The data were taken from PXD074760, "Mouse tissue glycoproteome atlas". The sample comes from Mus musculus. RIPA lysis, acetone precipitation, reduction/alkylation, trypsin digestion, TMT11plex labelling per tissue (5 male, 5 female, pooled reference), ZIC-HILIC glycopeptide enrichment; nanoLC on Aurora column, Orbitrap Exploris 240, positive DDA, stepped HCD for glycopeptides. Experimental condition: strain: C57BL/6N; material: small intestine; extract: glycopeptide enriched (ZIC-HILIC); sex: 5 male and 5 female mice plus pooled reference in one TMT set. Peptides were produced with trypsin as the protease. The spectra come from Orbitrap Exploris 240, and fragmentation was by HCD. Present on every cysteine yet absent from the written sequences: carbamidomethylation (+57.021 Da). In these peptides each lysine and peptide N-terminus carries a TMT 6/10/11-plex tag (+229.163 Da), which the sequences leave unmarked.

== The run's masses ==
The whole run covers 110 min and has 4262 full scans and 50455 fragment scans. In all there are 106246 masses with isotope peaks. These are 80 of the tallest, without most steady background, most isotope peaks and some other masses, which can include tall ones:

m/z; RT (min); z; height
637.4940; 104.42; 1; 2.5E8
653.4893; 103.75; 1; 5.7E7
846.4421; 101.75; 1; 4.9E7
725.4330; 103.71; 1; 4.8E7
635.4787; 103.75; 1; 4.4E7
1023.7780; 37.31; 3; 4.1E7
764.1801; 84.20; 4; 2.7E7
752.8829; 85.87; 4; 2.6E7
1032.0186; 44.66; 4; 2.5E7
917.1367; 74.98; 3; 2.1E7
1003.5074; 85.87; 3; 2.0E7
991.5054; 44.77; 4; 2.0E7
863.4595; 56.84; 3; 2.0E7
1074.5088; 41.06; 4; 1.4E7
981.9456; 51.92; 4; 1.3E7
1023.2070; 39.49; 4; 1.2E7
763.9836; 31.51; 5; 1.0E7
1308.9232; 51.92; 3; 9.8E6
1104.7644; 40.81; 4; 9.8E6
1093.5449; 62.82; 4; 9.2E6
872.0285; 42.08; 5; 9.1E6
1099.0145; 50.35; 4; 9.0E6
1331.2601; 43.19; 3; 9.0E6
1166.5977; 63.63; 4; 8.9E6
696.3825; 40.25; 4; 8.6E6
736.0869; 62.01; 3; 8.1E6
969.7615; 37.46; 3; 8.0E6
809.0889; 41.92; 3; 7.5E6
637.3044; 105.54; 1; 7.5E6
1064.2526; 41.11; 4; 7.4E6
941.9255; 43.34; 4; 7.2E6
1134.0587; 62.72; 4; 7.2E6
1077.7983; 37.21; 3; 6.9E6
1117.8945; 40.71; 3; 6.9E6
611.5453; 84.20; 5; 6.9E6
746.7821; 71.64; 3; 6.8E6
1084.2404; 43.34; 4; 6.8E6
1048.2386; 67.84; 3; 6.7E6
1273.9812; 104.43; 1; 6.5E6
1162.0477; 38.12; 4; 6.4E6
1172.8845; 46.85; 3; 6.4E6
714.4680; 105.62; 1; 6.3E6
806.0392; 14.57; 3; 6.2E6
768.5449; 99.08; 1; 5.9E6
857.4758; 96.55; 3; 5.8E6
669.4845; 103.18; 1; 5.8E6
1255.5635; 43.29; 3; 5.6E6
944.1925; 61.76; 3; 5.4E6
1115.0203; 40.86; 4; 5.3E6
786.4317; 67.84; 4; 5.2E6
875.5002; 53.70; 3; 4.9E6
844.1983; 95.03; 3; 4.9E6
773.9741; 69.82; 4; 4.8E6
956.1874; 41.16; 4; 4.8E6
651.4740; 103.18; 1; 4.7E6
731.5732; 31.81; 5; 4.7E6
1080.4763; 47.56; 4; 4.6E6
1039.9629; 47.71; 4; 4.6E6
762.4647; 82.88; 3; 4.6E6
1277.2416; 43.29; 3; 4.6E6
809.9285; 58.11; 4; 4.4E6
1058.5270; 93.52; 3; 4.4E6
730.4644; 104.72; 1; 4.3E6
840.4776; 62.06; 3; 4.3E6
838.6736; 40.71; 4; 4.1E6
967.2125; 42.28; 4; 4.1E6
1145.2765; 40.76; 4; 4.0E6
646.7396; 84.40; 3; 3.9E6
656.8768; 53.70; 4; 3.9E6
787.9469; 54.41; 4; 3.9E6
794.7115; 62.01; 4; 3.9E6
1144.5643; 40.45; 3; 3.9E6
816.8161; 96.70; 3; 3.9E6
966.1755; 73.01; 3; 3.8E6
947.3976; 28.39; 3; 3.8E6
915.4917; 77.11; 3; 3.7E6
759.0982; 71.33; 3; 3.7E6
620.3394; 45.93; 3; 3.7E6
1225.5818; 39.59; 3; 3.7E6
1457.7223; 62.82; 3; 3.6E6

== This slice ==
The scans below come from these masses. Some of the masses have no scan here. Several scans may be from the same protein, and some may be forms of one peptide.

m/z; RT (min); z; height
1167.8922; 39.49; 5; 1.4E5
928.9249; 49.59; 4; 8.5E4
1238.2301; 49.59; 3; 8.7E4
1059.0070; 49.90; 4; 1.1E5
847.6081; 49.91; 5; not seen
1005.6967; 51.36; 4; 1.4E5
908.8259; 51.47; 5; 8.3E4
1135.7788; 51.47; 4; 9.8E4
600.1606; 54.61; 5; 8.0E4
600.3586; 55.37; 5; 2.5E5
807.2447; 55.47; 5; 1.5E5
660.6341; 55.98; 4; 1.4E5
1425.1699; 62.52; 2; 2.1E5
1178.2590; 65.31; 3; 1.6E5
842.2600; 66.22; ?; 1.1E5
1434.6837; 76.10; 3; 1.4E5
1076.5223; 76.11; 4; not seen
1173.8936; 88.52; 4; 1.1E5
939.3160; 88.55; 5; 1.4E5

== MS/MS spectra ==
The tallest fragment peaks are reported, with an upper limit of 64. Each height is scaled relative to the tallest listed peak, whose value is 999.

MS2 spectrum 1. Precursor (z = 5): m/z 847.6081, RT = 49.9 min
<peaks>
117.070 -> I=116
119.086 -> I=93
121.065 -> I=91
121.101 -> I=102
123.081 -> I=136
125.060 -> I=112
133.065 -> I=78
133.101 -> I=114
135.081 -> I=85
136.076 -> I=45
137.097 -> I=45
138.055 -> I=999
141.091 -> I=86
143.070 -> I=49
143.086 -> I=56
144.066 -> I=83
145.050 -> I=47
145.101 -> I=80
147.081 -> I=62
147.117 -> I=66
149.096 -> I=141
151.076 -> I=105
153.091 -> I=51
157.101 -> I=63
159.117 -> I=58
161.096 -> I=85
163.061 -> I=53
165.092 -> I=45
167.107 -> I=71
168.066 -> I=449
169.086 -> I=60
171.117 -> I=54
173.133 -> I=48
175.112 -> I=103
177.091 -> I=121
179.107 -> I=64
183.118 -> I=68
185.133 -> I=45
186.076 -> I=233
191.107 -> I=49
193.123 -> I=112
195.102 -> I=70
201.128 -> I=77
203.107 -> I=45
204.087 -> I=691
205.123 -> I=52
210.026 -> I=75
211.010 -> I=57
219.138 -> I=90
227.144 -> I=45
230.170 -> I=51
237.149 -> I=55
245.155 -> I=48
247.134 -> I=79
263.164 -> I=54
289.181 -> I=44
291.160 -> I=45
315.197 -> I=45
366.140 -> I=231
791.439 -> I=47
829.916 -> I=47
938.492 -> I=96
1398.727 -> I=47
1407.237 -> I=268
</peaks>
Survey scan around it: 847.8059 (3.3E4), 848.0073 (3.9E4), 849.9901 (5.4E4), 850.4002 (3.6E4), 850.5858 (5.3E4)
Candidate sequences: unidentified

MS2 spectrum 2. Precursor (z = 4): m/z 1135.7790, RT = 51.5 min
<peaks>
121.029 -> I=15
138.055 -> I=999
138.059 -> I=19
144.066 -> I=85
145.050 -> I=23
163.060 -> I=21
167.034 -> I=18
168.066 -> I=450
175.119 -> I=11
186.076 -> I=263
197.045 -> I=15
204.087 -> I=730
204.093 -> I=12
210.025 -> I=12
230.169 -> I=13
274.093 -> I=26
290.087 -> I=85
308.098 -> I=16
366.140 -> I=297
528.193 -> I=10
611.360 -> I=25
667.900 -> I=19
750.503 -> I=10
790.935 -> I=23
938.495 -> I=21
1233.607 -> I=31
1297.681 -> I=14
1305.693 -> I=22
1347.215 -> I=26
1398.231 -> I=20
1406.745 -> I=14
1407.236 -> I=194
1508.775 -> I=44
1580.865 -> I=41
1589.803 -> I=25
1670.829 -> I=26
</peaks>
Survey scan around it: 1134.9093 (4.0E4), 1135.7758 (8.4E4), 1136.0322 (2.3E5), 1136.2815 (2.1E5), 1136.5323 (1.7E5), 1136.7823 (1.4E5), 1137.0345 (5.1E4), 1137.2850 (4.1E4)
Candidate sequences:
- YKGTAGNALMDGASQLVGENR carrying about 1930 Da of N-glycan of unsettled composition (90%)
Source protein: Fibrinogen beta chain (Fgb, Q8K0E8)
What each peak is: 175.119 [y1], 750.503 [b2], 611.360 [b8²⁺], 667.900 [b9²⁺], 1580.865 [b11], 790.935 [b11²⁺], 138.055 [ox HexNAc fragment], 144.066 [ox HexNAc fragment], 168.066 [ox HexNAc-2H2O], 186.076 [ox HexNAc-H2O], 204.087 [ox HexNAc], 290.087 [ox NeuGc-H2O], 308.098 [ox NeuGc], 366.140 [ox HexHexNAc], 528.193 [ox Hex2HexNAc], 938.495 [Y1³⁺], 1305.693 [Y0²⁺], 1407.236 [Y1²⁺], 1508.775 [Y2²⁺], 1589.803 [Y3²⁺], 1670.829 [Y4²⁺]

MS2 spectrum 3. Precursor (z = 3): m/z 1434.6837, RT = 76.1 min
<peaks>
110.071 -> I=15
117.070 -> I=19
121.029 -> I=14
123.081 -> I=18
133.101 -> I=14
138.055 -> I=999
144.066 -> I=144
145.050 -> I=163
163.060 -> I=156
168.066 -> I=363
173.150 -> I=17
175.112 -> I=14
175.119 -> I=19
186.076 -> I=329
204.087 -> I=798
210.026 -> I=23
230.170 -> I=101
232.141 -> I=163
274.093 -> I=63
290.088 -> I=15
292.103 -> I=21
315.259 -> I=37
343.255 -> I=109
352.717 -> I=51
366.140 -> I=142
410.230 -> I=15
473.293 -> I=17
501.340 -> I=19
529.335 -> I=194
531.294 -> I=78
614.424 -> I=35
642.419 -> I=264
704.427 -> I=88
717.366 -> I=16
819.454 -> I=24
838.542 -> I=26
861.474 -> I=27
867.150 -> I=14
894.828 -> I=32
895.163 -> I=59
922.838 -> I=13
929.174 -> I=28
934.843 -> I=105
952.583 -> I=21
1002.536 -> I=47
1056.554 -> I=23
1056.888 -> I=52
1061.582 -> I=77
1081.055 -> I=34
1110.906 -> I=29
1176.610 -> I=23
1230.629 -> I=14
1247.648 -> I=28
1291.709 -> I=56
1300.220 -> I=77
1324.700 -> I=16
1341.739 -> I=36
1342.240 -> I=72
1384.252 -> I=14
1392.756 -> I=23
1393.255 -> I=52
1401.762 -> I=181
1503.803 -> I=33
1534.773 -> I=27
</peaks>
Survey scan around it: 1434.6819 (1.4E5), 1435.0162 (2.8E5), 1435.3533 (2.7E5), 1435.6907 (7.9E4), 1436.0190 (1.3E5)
Candidate sequences:
- LWLPVNLTWADLEDKDGR, glycosylated (about 1703 Da of glycan, composition uncertain) (90%)
Source protein: Ceramide synthase 2 (Cers2, Q924Z4)
What each peak is: 175.119 [y1], 232.141 [y2], 704.427 [y4], 352.717 [y4²⁺], 819.454 [y5], 410.230 [y5²⁺], 1061.582 [y7], 531.294 [y7²⁺], 1176.610 [y8], 1247.648 [y9], 717.366 [y10²⁺], 1534.773 [y11], 343.255 [b1], 529.335 [b2], 642.419 [b3], 838.542 [b5], 952.583 [b6], 1230.629 [y9-NH3], 315.259 [a1], 501.340 [a2], 614.424 [a3], 138.055 [ox HexNAc fragment], 144.066 [ox HexNAc fragment], 168.066 [ox HexNAc-2H2O], 186.076 [ox HexNAc-H2O], 204.087 [ox HexNAc], 366.140 [ox HexHexNAc], 867.150 [Y0³⁺], 934.843 [Y1³⁺], 1002.536 [Y2³⁺], 1056.554 [Y3³⁺], 1300.220 [Y0²⁺], 1401.762 [Y1²⁺], 473.293 [int(DK)], 230.170 [cleaved tag], 1056.888 [Y3³⁺ isotope]

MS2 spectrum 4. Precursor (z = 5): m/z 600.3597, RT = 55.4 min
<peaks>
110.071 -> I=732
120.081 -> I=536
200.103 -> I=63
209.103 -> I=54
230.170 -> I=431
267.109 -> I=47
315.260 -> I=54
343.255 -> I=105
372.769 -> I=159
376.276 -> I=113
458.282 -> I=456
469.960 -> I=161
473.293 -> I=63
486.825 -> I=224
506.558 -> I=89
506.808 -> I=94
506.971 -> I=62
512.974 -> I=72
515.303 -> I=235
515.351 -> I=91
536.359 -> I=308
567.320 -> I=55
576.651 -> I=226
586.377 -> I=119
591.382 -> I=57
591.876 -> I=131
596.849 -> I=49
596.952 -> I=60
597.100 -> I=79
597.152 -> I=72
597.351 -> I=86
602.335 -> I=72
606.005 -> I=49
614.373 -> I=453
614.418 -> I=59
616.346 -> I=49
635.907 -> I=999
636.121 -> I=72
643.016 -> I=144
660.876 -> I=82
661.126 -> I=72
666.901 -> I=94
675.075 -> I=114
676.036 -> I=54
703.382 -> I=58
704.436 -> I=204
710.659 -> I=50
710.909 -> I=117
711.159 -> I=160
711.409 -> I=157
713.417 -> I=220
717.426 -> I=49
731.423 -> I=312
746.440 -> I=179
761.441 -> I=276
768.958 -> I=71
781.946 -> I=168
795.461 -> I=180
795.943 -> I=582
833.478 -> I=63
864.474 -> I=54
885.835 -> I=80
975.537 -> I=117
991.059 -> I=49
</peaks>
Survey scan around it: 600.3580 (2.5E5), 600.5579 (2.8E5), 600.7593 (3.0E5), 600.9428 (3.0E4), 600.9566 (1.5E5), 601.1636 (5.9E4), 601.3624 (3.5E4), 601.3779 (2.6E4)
Candidate sequences:
- IN[+0.9840]GVFVDKEEHAQVVELVRK (99%)
Source protein: Na(+)/H(+) exchange regulatory cofactor NHE-RF3 (Pdzk1, Q9JIL4)
What each peak is: 376.276 [y1], 372.769 [y4²⁺], 486.825 [y6²⁺], 536.359 [y7²⁺], 635.907 [y9²⁺], 704.436 [y10²⁺], 469.960 [y10³⁺], 768.958 [y11²⁺], 512.974 [y11³⁺], 833.478 [y12²⁺], 675.075 [y13³⁺], 713.417 [y14³⁺], 746.440 [y15³⁺], 795.461 [y16³⁺], 885.835 [y19³⁺], 343.255 [b1], 458.282 [b2], 515.303 [b3], 614.373 [b4], 761.441 [b5], 975.537 [b7], 666.901 [b8²⁺], 731.423 [b9²⁺], 795.943 [b10²⁺], 864.474 [b11²⁺], 576.651 [b11³⁺], 643.016 [b13³⁺], 676.036 [b14³⁺], 515.351 [y2-NH3], 614.418 [y3-NH3], 591.382 [y8-H2O²⁺], 591.876 [y8-NH3²⁺], 597.351 [b4-NH3], 315.260 [a1], 586.377 [a4], 596.952 [prec-NH3⁵⁺], 200.103 [int(AQ)], 209.103 [int(HA)], 267.109 [int(EH)], 473.293 [int(DK)], 602.335 [int(DKE)], 110.071 [Imm-H], 120.081 [Imm-F], 230.170 [cleaved tag], 597.152 [prec-NH3⁵⁺ isotope]

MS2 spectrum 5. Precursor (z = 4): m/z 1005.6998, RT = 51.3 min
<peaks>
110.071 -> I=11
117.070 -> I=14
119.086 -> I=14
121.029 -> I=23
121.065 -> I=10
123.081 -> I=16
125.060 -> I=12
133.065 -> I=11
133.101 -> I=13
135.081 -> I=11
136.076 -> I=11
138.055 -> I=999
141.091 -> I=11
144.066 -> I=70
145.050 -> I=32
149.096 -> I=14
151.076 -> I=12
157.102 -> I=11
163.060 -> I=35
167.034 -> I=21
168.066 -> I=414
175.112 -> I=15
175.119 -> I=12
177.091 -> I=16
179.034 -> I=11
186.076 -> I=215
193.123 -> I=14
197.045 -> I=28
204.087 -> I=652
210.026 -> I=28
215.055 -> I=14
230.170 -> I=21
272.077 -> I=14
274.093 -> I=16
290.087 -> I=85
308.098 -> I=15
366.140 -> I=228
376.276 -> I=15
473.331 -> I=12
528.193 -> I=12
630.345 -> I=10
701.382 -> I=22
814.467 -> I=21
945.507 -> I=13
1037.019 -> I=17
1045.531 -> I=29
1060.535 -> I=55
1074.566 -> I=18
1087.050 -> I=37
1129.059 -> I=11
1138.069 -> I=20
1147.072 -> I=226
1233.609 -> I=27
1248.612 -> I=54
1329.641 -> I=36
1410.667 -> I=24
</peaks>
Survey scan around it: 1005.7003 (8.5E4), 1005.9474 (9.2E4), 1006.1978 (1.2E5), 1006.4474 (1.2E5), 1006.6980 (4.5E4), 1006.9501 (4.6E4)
Candidate sequences:
- GTAGNALMDGASQLVGENR plus an N-glycan near 1930 Da; its composition is open (90%)
Source protein: Fibrinogen beta chain (Fgb, Q8K0E8)
What each peak is: 175.119 [y1], 630.345 [b5], 701.382 [b6], 814.467 [b7], 945.507 [b8], 1060.535 [b9], 138.055 [ox HexNAc fragment], 144.066 [ox HexNAc fragment], 168.066 [ox HexNAc-2H2O], 186.076 [ox HexNAc-H2O], 204.087 [ox HexNAc], 290.087 [ox NeuGc-H2O], 308.098 [ox NeuGc], 366.140 [ox HexHexNAc], 528.193 [ox Hex2HexNAc], 1045.531 [Y0²⁺], 1147.072 [Y1²⁺], 1248.612 [Y2²⁺], 1329.641 [Y3²⁺], 1410.667 [Y4²⁺], 230.170 [cleaved tag]

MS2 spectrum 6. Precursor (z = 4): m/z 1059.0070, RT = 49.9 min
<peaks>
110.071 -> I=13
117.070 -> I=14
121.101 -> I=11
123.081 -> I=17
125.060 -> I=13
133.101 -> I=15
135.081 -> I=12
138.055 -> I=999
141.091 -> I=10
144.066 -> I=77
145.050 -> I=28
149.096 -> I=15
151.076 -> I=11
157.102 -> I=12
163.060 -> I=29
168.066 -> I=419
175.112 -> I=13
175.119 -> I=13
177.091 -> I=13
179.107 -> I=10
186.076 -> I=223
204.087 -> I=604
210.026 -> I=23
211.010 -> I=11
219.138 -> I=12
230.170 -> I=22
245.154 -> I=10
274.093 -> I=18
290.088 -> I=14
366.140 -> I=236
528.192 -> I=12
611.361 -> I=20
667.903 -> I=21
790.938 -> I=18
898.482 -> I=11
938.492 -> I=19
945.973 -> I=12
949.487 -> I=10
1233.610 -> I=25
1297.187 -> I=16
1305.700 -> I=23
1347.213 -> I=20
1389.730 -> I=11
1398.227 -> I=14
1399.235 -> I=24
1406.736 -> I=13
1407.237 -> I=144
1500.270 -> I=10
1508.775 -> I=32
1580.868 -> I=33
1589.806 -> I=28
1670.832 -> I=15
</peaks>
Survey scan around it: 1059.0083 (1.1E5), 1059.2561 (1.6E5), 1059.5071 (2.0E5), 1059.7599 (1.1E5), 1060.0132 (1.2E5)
Candidate sequences:
- YKGTAGNALMDGASQLVGENR with an N-glycan of about 1623 Da, composition not settled (90%)
Source protein: Fibrinogen beta chain (Fgb, Q8K0E8)
What each peak is: 175.119 [y1], 611.361 [b8²⁺], 667.903 [b9²⁺], 1580.868 [b11], 790.938 [b11²⁺], 898.482 [b14²⁺], 138.055 [ox HexNAc fragment], 144.066 [ox HexNAc fragment], 168.066 [ox HexNAc-2H2O], 186.076 [ox HexNAc-H2O], 204.087 [ox HexNAc], 366.140 [ox HexHexNAc], 938.492 [Y1³⁺], 1305.700 [Y0²⁺], 1407.237 [Y1²⁺], 1508.775 [Y2²⁺], 1589.806 [Y3²⁺], 1670.832 [Y4²⁺]

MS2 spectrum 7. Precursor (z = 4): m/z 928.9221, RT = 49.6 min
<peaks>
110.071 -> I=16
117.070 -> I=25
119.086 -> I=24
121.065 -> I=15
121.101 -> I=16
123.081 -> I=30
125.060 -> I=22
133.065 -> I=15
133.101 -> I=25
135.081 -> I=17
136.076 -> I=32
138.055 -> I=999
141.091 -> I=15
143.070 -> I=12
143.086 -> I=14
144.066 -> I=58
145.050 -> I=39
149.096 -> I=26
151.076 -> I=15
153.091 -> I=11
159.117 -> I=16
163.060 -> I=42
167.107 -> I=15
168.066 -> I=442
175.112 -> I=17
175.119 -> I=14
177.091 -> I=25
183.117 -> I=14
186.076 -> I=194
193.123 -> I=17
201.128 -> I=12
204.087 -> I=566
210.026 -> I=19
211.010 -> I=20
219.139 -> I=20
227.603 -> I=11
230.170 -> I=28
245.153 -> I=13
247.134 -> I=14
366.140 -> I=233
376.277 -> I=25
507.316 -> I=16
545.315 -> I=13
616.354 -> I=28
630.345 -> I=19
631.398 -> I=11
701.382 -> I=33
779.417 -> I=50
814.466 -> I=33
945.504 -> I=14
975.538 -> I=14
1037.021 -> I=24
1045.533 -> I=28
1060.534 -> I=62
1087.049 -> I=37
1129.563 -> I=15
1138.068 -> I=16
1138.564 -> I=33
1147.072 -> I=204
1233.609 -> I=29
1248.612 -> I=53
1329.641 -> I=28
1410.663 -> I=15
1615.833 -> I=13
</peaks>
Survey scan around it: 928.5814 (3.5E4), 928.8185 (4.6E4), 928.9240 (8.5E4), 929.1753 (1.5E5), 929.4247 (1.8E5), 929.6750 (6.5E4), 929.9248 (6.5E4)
Candidate sequences:
- GTAGNALMDGASQLVGENR carrying about 1623 Da of N-glycan of unsettled composition (90%)
Source protein: Fibrinogen beta chain (Fgb, Q8K0E8)
What each peak is: 175.119 [y1], 630.345 [b5], 701.382 [b6], 814.466 [b7], 945.504 [b8], 1060.534 [b9], 1615.833 [b15], 138.055 [ox HexNAc fragment], 144.066 [ox HexNAc fragment], 168.066 [ox HexNAc-2H2O], 186.076 [ox HexNAc-H2O], 204.087 [ox HexNAc], 366.140 [ox HexHexNAc], 1045.533 [Y0²⁺], 1147.072 [Y1²⁺], 1248.612 [Y2²⁺], 1329.641 [Y3²⁺], 1410.663 [Y4²⁺], 230.170 [cleaved tag]

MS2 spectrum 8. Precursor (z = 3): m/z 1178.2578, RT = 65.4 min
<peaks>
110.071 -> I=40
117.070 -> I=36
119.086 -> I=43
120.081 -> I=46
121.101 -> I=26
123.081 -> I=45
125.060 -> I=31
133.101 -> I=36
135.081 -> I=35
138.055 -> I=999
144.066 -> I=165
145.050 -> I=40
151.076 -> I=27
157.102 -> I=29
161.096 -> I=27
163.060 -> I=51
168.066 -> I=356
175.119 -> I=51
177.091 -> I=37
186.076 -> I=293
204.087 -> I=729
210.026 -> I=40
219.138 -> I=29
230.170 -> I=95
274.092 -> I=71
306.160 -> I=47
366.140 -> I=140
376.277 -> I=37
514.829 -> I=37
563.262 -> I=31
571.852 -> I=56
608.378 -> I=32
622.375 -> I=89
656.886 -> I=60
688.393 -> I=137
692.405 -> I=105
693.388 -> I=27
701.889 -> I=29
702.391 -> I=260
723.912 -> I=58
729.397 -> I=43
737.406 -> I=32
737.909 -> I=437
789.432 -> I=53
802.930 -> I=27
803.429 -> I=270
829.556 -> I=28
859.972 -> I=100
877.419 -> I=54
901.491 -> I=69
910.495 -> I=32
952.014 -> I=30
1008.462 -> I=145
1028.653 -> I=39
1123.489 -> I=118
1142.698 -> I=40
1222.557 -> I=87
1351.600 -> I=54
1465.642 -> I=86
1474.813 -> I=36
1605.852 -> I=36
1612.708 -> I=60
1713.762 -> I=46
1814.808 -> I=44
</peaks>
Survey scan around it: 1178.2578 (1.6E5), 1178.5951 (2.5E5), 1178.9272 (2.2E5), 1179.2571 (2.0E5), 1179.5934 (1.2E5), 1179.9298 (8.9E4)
Candidate sequences:
- LKEAQNTCAMLTTFNEVDMSNIQEMR (99%)
Source protein: Dihydrolipoyllysine-residue succinyltransferase component of 2-oxoglutarate dehydrogenase complex, mitochondrial (Dlst, Q9D2G2)
What each peak is: 175.119 [y1], 306.160 [y2], 563.262 [y4], 877.419 [y7], 1008.462 [y8], 1123.489 [y9], 1222.557 [y10], 1351.600 [y11], 1465.642 [y12], 1612.708 [y13], 1713.762 [y14], 1814.808 [y15], 829.556 [b3], 1028.653 [b5], 514.829 [b5²⁺], 1142.698 [b6], 571.852 [b6²⁺], 622.375 [b7²⁺], 702.391 [b8²⁺], 1474.813 [b9], 737.909 [b9²⁺], 1605.852 [b10], 803.429 [b10²⁺], 859.972 [b11²⁺], 910.495 [b12²⁺], 693.388 [b8-H2O²⁺], 729.397 [b9-NH3²⁺], 901.491 [b12-H2O²⁺], 952.014 [b13-H2O²⁺], 120.081 [Imm-F], 230.170 [cleaved tag]

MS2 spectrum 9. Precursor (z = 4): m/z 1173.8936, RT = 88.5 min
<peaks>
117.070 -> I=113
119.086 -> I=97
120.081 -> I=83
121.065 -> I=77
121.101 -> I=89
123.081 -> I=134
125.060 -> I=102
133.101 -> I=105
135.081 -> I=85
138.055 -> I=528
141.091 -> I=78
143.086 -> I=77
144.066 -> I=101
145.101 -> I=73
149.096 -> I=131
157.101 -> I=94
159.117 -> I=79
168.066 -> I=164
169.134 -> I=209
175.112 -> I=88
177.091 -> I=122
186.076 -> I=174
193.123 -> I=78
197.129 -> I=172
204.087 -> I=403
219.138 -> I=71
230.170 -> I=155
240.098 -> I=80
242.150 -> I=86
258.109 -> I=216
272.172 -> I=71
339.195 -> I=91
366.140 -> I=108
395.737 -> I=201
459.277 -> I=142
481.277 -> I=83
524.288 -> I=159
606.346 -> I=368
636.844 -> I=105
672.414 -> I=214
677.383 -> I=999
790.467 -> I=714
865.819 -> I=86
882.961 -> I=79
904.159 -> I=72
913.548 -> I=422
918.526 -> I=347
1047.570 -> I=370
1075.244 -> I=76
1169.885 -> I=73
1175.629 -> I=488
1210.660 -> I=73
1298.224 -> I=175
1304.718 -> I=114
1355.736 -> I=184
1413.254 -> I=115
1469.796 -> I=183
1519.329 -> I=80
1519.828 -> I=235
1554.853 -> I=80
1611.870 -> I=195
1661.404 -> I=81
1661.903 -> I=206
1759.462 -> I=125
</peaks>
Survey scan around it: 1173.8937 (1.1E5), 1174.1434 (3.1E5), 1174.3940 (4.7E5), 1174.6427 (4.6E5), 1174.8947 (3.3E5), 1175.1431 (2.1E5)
Candidate sequences:
- ASAFALQEQPVVNAVIDDATKEVVYRDYIDISVAVATPR (90%)
Source protein: Dihydrolipoyllysine-residue succinyltransferase component of 2-oxoglutarate dehydrogenase complex, mitochondrial (Dlst, Q9D2G2)
What each peak is: 272.172 [y2], 913.548 [y9], 1304.718 [y12], 1298.224 [y21²⁺], 865.819 [y21³⁺], 1355.736 [y22²⁺], 904.159 [y22³⁺], 1413.254 [y23²⁺], 1469.796 [y24²⁺], 1519.329 [y25²⁺], 1554.853 [y26²⁺], 1611.870 [y27²⁺], 1661.404 [y28²⁺], 1759.462 [y30²⁺], 459.277 [b3], 606.346 [b4], 677.383 [b5], 790.467 [b6], 918.526 [b7], 1047.570 [b8], 1175.629 [b9], 169.134 [int(PV-CO)], 197.129 [int(PV)], 240.098 [int(QE-H2O)], 242.150 [int(LQ)], 258.109 [int(QE)], 481.277 [int(PVVNA)], 120.081 [Imm-F], 230.170 [cleaved tag], 1519.828 [y25²⁺ isotope], 1661.903 [y28²⁺ isotope]

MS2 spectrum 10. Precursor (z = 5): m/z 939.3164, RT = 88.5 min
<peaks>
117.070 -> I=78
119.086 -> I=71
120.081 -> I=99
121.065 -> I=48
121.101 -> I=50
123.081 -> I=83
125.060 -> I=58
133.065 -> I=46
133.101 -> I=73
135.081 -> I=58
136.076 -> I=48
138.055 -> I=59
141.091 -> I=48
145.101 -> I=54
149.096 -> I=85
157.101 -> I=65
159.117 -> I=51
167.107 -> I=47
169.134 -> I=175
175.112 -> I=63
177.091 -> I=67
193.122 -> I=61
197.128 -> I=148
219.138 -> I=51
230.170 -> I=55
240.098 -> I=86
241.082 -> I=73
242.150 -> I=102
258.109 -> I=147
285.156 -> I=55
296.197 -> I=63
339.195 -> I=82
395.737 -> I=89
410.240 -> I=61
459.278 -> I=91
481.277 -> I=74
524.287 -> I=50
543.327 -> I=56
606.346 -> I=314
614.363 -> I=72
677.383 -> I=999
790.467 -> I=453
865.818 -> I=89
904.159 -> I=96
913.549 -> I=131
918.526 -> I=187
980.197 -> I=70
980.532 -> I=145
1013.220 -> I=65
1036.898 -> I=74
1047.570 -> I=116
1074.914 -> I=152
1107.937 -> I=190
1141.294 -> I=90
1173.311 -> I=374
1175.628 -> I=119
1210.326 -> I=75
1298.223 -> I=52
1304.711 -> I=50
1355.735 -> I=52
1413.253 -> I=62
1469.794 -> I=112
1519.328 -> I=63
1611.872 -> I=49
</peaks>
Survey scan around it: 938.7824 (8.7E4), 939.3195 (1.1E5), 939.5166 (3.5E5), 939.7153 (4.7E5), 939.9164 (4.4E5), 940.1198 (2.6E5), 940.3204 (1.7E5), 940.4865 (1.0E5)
Same neutral mass as scan 9, at another charge and at about the same time. Recurring here: scan 9's y21²⁺, y21³⁺, y22²⁺, y22³⁺, y23²⁺, y24²⁺, y25²⁺ and y27²⁺.
Candidate sequences:
- ASAFALQEQPVVNAVIDDATKEVVYRDYIDISVAVATPR (99%)
Source protein: Dihydrolipoyllysine-residue succinyltransferase component of 2-oxoglutarate dehydrogenase complex, mitochondrial (Dlst, Q9D2G2)
What each peak is: 543.327 [y5], 614.363 [y6], 913.549 [y9], 1298.223 [y21²⁺], 865.818 [y21³⁺], 1355.735 [y22²⁺], 904.159 [y22³⁺], 1413.253 [y23²⁺], 1469.794 [y24²⁺], 980.197 [y24³⁺], 1519.328 [y25²⁺], 1013.220 [y25³⁺], 1036.898 [y26³⁺], 1611.872 [y27²⁺], 1074.914 [y27³⁺], 1107.937 [y28³⁺], 1173.311 [y30³⁺], 459.278 [b3], 606.346 [b4], 677.383 [b5], 790.467 [b6], 918.526 [b7], 1047.570 [b8], 1175.628 [b9], 169.134 [int(PV-CO)], 197.128 [int(PV)], 240.098 [int(QE-H2O)], 242.150 [int(LQ)], 258.109 [int(QE)], 285.156 [int(VNA)], 296.197 [int(PVV)], 410.240 [int(PVVN)], 481.277 [int(PVVNA)], 120.081 [Imm-F], 136.076 [Imm-Y], 230.170 [cleaved tag], 980.532 [y24³⁺ isotope]

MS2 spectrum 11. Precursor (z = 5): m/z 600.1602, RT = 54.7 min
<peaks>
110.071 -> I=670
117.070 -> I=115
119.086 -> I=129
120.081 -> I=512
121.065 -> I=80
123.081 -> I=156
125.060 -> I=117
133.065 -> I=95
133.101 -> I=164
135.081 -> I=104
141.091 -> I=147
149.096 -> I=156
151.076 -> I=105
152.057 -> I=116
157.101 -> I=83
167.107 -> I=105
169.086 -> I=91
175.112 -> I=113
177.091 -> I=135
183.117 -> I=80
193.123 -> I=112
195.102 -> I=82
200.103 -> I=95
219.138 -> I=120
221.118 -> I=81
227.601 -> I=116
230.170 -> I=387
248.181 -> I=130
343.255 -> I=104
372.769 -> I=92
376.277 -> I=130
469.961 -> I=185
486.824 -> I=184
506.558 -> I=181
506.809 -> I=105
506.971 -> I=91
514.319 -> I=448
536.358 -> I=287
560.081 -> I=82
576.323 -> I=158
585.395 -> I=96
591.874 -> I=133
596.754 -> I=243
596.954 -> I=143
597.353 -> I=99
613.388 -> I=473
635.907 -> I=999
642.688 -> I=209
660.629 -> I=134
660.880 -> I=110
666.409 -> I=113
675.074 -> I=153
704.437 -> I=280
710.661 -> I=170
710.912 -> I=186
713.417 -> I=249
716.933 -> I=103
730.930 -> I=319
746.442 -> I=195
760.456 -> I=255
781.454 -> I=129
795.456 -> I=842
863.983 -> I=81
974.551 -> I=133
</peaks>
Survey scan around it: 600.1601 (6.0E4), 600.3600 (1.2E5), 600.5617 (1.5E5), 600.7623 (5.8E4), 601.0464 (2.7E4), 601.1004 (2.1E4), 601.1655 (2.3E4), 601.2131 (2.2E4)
Compared with scan 4, the neutral mass is about 1.00 Da lighter. Shared peaks include scan 4's y6²⁺, y7²⁺, y9²⁺, y10²⁺, y10³⁺, y13³⁺, y14³⁺ and y15³⁺. Shifted by that mass, divided by the ion's charge: scan 4's b4 to 613.388, b5 to 760.456, b7 to 974.551, b8²⁺ to 666.409, b9²⁺ to 730.930.
Candidate sequences:
- INGVFVDKEEHAQVVELVRK (99%)
Source protein: Na(+)/H(+) exchange regulatory cofactor NHE-RF3 (Pdzk1, Q9JIL4)
What each peak is: 376.277 [y1], 372.769 [y4²⁺], 486.824 [y6²⁺], 536.358 [y7²⁺], 635.907 [y9²⁺], 704.437 [y10²⁺], 469.961 [y10³⁺], 675.074 [y13³⁺], 713.417 [y14³⁺], 746.442 [y15³⁺], 343.255 [b1], 514.319 [b3], 613.388 [b4], 760.456 [b5], 974.551 [b7], 666.409 [b8²⁺], 730.930 [b9²⁺], 795.456 [b10²⁺], 863.983 [b11²⁺], 576.323 [b11³⁺], 642.688 [b13³⁺], 591.874 [y8-NH3²⁺], 585.395 [a4], 596.754 [prec-NH3⁵⁺], 200.103 [int(AQ)], 110.071 [Imm-H], 120.081 [Imm-F], 230.170 [cleaved tag], 596.954 [prec-NH3⁵⁺ isotope]

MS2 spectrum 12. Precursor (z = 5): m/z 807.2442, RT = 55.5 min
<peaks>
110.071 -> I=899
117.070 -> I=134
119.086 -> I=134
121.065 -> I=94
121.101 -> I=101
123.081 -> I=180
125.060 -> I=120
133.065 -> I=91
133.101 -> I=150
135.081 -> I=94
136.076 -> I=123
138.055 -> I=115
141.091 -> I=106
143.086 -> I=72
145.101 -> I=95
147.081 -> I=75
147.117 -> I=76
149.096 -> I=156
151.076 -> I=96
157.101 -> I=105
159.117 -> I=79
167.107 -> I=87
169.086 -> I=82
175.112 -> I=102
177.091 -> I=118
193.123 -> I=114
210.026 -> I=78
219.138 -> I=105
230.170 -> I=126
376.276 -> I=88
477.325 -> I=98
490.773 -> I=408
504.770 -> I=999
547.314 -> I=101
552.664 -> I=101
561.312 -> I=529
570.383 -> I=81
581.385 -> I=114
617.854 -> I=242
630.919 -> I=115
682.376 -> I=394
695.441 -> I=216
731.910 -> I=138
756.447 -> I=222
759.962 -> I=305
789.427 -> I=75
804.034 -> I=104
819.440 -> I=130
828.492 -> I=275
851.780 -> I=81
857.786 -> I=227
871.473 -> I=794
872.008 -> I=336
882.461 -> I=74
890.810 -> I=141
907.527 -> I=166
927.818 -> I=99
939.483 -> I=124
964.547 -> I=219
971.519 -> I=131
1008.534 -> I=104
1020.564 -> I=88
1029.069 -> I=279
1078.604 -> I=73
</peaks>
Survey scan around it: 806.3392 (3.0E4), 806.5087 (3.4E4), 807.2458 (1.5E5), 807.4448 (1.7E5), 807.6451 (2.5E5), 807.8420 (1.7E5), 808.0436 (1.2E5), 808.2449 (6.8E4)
Candidate sequences:
- AGVLADDHLIEVNGENVENASHEEVVEKVTK (99%)
Source protein: Na(+)/H(+) exchange regulatory cofactor NHE-RF3 (Pdzk1, Q9JIL4)
What each peak is: 376.276 [y1], 477.325 [y2], 581.385 [y6²⁺], 630.919 [y7²⁺], 695.441 [y8²⁺], 759.962 [y9²⁺], 828.492 [y10²⁺], 552.664 [y10³⁺], 872.008 [y11²⁺], 907.527 [y12²⁺], 964.547 [y13²⁺], 1029.069 [y14²⁺], 1078.604 [y15²⁺], 819.440 [y18³⁺], 570.383 [b4], 756.447 [b6], 871.473 [b7], 1008.534 [b8], 504.770 [b8²⁺], 561.312 [b9²⁺], 617.854 [b10²⁺], 682.376 [b11²⁺], 731.910 [b12²⁺], 1020.564 [y14-NH3²⁺], 110.071 [Imm-H], 230.170 [cleaved tag]

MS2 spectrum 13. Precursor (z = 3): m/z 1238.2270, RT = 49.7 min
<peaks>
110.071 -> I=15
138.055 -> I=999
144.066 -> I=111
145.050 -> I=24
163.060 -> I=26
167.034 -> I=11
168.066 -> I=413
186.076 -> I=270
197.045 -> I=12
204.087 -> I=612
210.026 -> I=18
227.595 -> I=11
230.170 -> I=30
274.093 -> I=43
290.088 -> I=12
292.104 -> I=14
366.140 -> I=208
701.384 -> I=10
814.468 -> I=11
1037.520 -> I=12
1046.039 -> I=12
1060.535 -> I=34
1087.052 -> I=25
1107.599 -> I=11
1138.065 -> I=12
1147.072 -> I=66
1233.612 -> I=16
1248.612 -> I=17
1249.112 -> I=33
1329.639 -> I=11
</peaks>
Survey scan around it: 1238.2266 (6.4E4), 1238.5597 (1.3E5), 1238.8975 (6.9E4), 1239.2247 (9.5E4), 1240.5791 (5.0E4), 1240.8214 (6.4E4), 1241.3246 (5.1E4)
Candidate sequences: no peptide assigned

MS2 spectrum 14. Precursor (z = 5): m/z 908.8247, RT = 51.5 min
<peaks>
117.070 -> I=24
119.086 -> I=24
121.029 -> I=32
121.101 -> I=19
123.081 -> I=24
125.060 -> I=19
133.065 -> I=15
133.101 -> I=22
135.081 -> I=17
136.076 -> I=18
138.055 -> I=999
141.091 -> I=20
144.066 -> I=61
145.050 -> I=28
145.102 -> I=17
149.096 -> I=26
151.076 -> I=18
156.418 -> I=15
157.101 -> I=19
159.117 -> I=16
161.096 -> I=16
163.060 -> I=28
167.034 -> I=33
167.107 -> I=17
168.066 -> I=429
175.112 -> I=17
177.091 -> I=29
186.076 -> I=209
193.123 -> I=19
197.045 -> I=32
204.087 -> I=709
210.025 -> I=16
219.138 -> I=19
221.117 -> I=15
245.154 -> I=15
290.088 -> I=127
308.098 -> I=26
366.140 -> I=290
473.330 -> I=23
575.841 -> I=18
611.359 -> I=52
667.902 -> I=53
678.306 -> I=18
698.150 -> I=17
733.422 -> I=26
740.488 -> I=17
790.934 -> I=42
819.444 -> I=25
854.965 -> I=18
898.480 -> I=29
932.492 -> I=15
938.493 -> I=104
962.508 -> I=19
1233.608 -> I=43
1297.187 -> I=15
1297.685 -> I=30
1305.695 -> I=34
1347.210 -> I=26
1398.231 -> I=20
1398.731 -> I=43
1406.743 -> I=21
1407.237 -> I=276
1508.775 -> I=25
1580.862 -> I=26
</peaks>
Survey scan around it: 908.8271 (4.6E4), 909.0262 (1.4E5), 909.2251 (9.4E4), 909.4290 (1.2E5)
Candidate sequences:
- YKGTAGNALMDGASQLVGENR with an N-glycan of about 1930 Da, composition not settled (90%)
Source protein: Fibrinogen beta chain (Fgb, Q8K0E8)
What each peak is: 575.841 [b7²⁺], 611.359 [b8²⁺], 667.902 [b9²⁺], 733.422 [b10²⁺], 1580.862 [b11], 790.934 [b11²⁺], 819.444 [b12²⁺], 854.965 [b13²⁺], 898.480 [b14²⁺], 962.508 [b15²⁺], 138.055 [ox HexNAc fragment], 144.066 [ox HexNAc fragment], 168.066 [ox HexNAc-2H2O], 186.076 [ox HexNAc-H2O], 204.087 [ox HexNAc], 290.088 [ox NeuGc-H2O], 308.098 [ox NeuGc], 366.140 [ox HexHexNAc], 938.493 [Y1³⁺], 1305.695 [Y0²⁺], 1407.237 [Y1²⁺], 1508.775 [Y2²⁺], 136.076 [Imm-Y]

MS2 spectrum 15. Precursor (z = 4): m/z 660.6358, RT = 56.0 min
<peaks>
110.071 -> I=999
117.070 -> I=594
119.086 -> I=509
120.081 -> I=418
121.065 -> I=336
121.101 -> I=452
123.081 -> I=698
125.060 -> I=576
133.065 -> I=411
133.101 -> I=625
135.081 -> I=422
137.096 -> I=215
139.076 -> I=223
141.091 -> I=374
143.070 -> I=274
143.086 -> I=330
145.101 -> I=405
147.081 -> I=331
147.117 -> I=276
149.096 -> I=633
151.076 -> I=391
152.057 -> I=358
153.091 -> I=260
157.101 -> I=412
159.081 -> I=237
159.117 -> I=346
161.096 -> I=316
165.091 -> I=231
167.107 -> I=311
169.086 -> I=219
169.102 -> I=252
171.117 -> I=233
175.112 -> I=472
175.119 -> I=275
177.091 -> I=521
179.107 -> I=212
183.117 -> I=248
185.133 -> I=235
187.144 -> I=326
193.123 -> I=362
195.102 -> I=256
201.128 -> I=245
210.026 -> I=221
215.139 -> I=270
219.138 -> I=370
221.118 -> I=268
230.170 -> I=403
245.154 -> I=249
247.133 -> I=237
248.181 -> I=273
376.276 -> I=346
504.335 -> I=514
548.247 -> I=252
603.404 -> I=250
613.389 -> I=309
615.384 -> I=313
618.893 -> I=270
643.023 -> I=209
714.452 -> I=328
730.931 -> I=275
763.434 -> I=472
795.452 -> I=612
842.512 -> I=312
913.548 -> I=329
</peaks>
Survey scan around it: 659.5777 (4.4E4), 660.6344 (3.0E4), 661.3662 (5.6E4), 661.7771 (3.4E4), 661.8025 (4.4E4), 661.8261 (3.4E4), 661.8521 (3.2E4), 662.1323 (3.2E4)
Compared with scan 11, the neutral mass is about 357.25 Da lighter. Recurring here: scan 11's b4, b9²⁺ and b10²⁺.
Candidate sequences:
- INGVFVDKEEHAQVVELVR (90%)
Source protein: Na(+)/H(+) exchange regulatory cofactor NHE-RF3 (Pdzk1, Q9JIL4)
What each peak is: 175.119 [y1], 615.384 [y5], 714.452 [y6], 842.512 [y7], 913.548 [y8], 613.389 [b4], 730.931 [b9²⁺], 795.452 [b10²⁺], 110.071 [Imm-H], 120.081 [Imm-F], 230.170 [cleaved tag]

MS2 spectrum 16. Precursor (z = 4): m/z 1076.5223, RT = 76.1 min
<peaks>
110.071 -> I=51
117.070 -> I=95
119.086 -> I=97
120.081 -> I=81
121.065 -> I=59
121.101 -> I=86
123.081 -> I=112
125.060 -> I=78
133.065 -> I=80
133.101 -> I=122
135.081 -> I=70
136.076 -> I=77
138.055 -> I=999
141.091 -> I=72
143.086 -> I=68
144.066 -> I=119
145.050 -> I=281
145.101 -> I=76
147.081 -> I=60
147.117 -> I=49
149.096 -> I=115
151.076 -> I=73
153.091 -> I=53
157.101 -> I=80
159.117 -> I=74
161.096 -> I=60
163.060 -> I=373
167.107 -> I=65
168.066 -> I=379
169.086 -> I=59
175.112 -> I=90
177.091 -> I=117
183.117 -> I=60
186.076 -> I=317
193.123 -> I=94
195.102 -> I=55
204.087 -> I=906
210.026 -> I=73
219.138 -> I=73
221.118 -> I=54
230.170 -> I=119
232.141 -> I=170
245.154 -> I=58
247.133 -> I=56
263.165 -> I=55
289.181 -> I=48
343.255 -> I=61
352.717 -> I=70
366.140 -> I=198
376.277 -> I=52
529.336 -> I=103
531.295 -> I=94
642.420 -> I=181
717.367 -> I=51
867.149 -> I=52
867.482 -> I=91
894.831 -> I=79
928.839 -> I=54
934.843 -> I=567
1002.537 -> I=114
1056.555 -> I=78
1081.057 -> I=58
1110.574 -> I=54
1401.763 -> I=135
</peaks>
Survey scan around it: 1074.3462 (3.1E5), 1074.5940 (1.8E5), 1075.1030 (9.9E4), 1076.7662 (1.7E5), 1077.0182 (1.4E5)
Candidate sequences:
- LWLPVNLTWADLEDKDGR plus an N-glycan near 1703 Da; its composition is open, taking the precursor as the M+1 isotope peak (90%)
Source protein: Ceramide synthase 2 (Cers2, Q924Z4)
What each peak is: 232.141 [y2], 352.717 [y4²⁺], 531.295 [y7²⁺], 717.367 [y10²⁺], 343.255 [b1], 529.336 [b2], 642.420 [b3], 138.055 [ox HexNAc fragment], 144.066 [ox HexNAc fragment], 168.066 [ox HexNAc-2H2O], 186.076 [ox HexNAc-H2O], 204.087 [ox HexNAc], 366.140 [ox HexHexNAc], 867.149 [Y0³⁺], 934.843 [Y1³⁺], 1002.537 [Y2³⁺], 1056.555 [Y3³⁺], 1110.574 [Y4³⁺], 1401.763 [Y1²⁺], 230.170 [cleaved tag], 867.482 [Y0³⁺ isotope]

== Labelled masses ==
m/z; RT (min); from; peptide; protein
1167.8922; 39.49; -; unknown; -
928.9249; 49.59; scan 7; GTAGNALMDGASQLVGENR with an N-glycan of about 1623 Da, composition not settled; Fgb
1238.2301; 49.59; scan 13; unknown; -
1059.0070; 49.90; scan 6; YKGTAGNALMDGASQLVGENR carrying about 1623 Da of N-glycan of unsettled composition; Fgb
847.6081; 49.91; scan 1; unknown; -
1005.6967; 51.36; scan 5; GTAGNALMDGASQLVGENR plus an N-glycan near 1930 Da; its composition is open; Fgb
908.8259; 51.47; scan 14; YKGTAGNALMDGASQLVGENR plus an N-glycan near 1930 Da; its composition is open; Fgb
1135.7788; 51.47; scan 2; YKGTAGNALMDGASQLVGENR plus an N-glycan near 1930 Da; its composition is open; Fgb
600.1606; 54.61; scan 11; INGVFVDKEEHAQVVELVRK; Pdzk1
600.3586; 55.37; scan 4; IN[+0.9840]GVFVDKEEHAQVVELVRK; Pdzk1
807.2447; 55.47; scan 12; AGVLADDHLIEVNGENVENASHEEVVEKVTK; Pdzk1
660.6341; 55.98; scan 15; INGVFVDKEEHAQVVELVR; Pdzk1
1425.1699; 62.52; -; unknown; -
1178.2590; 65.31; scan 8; LKEAQNTCAMLTTFNEVDMSNIQEMR; Dlst
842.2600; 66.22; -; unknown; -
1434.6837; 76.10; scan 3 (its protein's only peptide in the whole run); LWLPVNLTWADLEDKDGR, glycosylated (about 1703 Da of glycan, composition uncertain); Cers2 (rests on one peptide)
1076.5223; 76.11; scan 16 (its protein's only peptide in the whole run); LWLPVNLTWADLEDKDGR, glycosylated (about 1703 Da of glycan, composition uncertain), taking the precursor as the M+1 isotope peak; Cers2 (rests on one peptide)
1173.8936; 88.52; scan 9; ASAFALQEQPVVNAVIDDATKEVVYRDYIDISVAVATPR; Dlst
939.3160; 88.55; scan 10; ASAFALQEQPVVNAVIDDATKEVVYRDYIDISVAVATPR; Dlst

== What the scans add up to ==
- Scans 2, 5, 6, 7 and 14: 2 peptides of Fibrinogen beta chain (Fgb, Q8K0E8). These scans cover residues 365-385 of its 481 residues.
- Scans 4, 11, 12 and 15: 3 peptides of Na(+)/H(+) exchange regulatory cofactor NHE-RF3 (Pdzk1, Q9JIL4). These scans cover residues 58-77 and 172-202 of its 519 residues.
- Scans 8, 9 and 10: 2 peptides of Dihydrolipoyllysine-residue succinyltransferase component of 2-oxoglutarate dehydrogenase complex, mitochondrial (Dlst, Q9D2G2). These scans cover residues 239-264 and 288-326 of its 454 residues.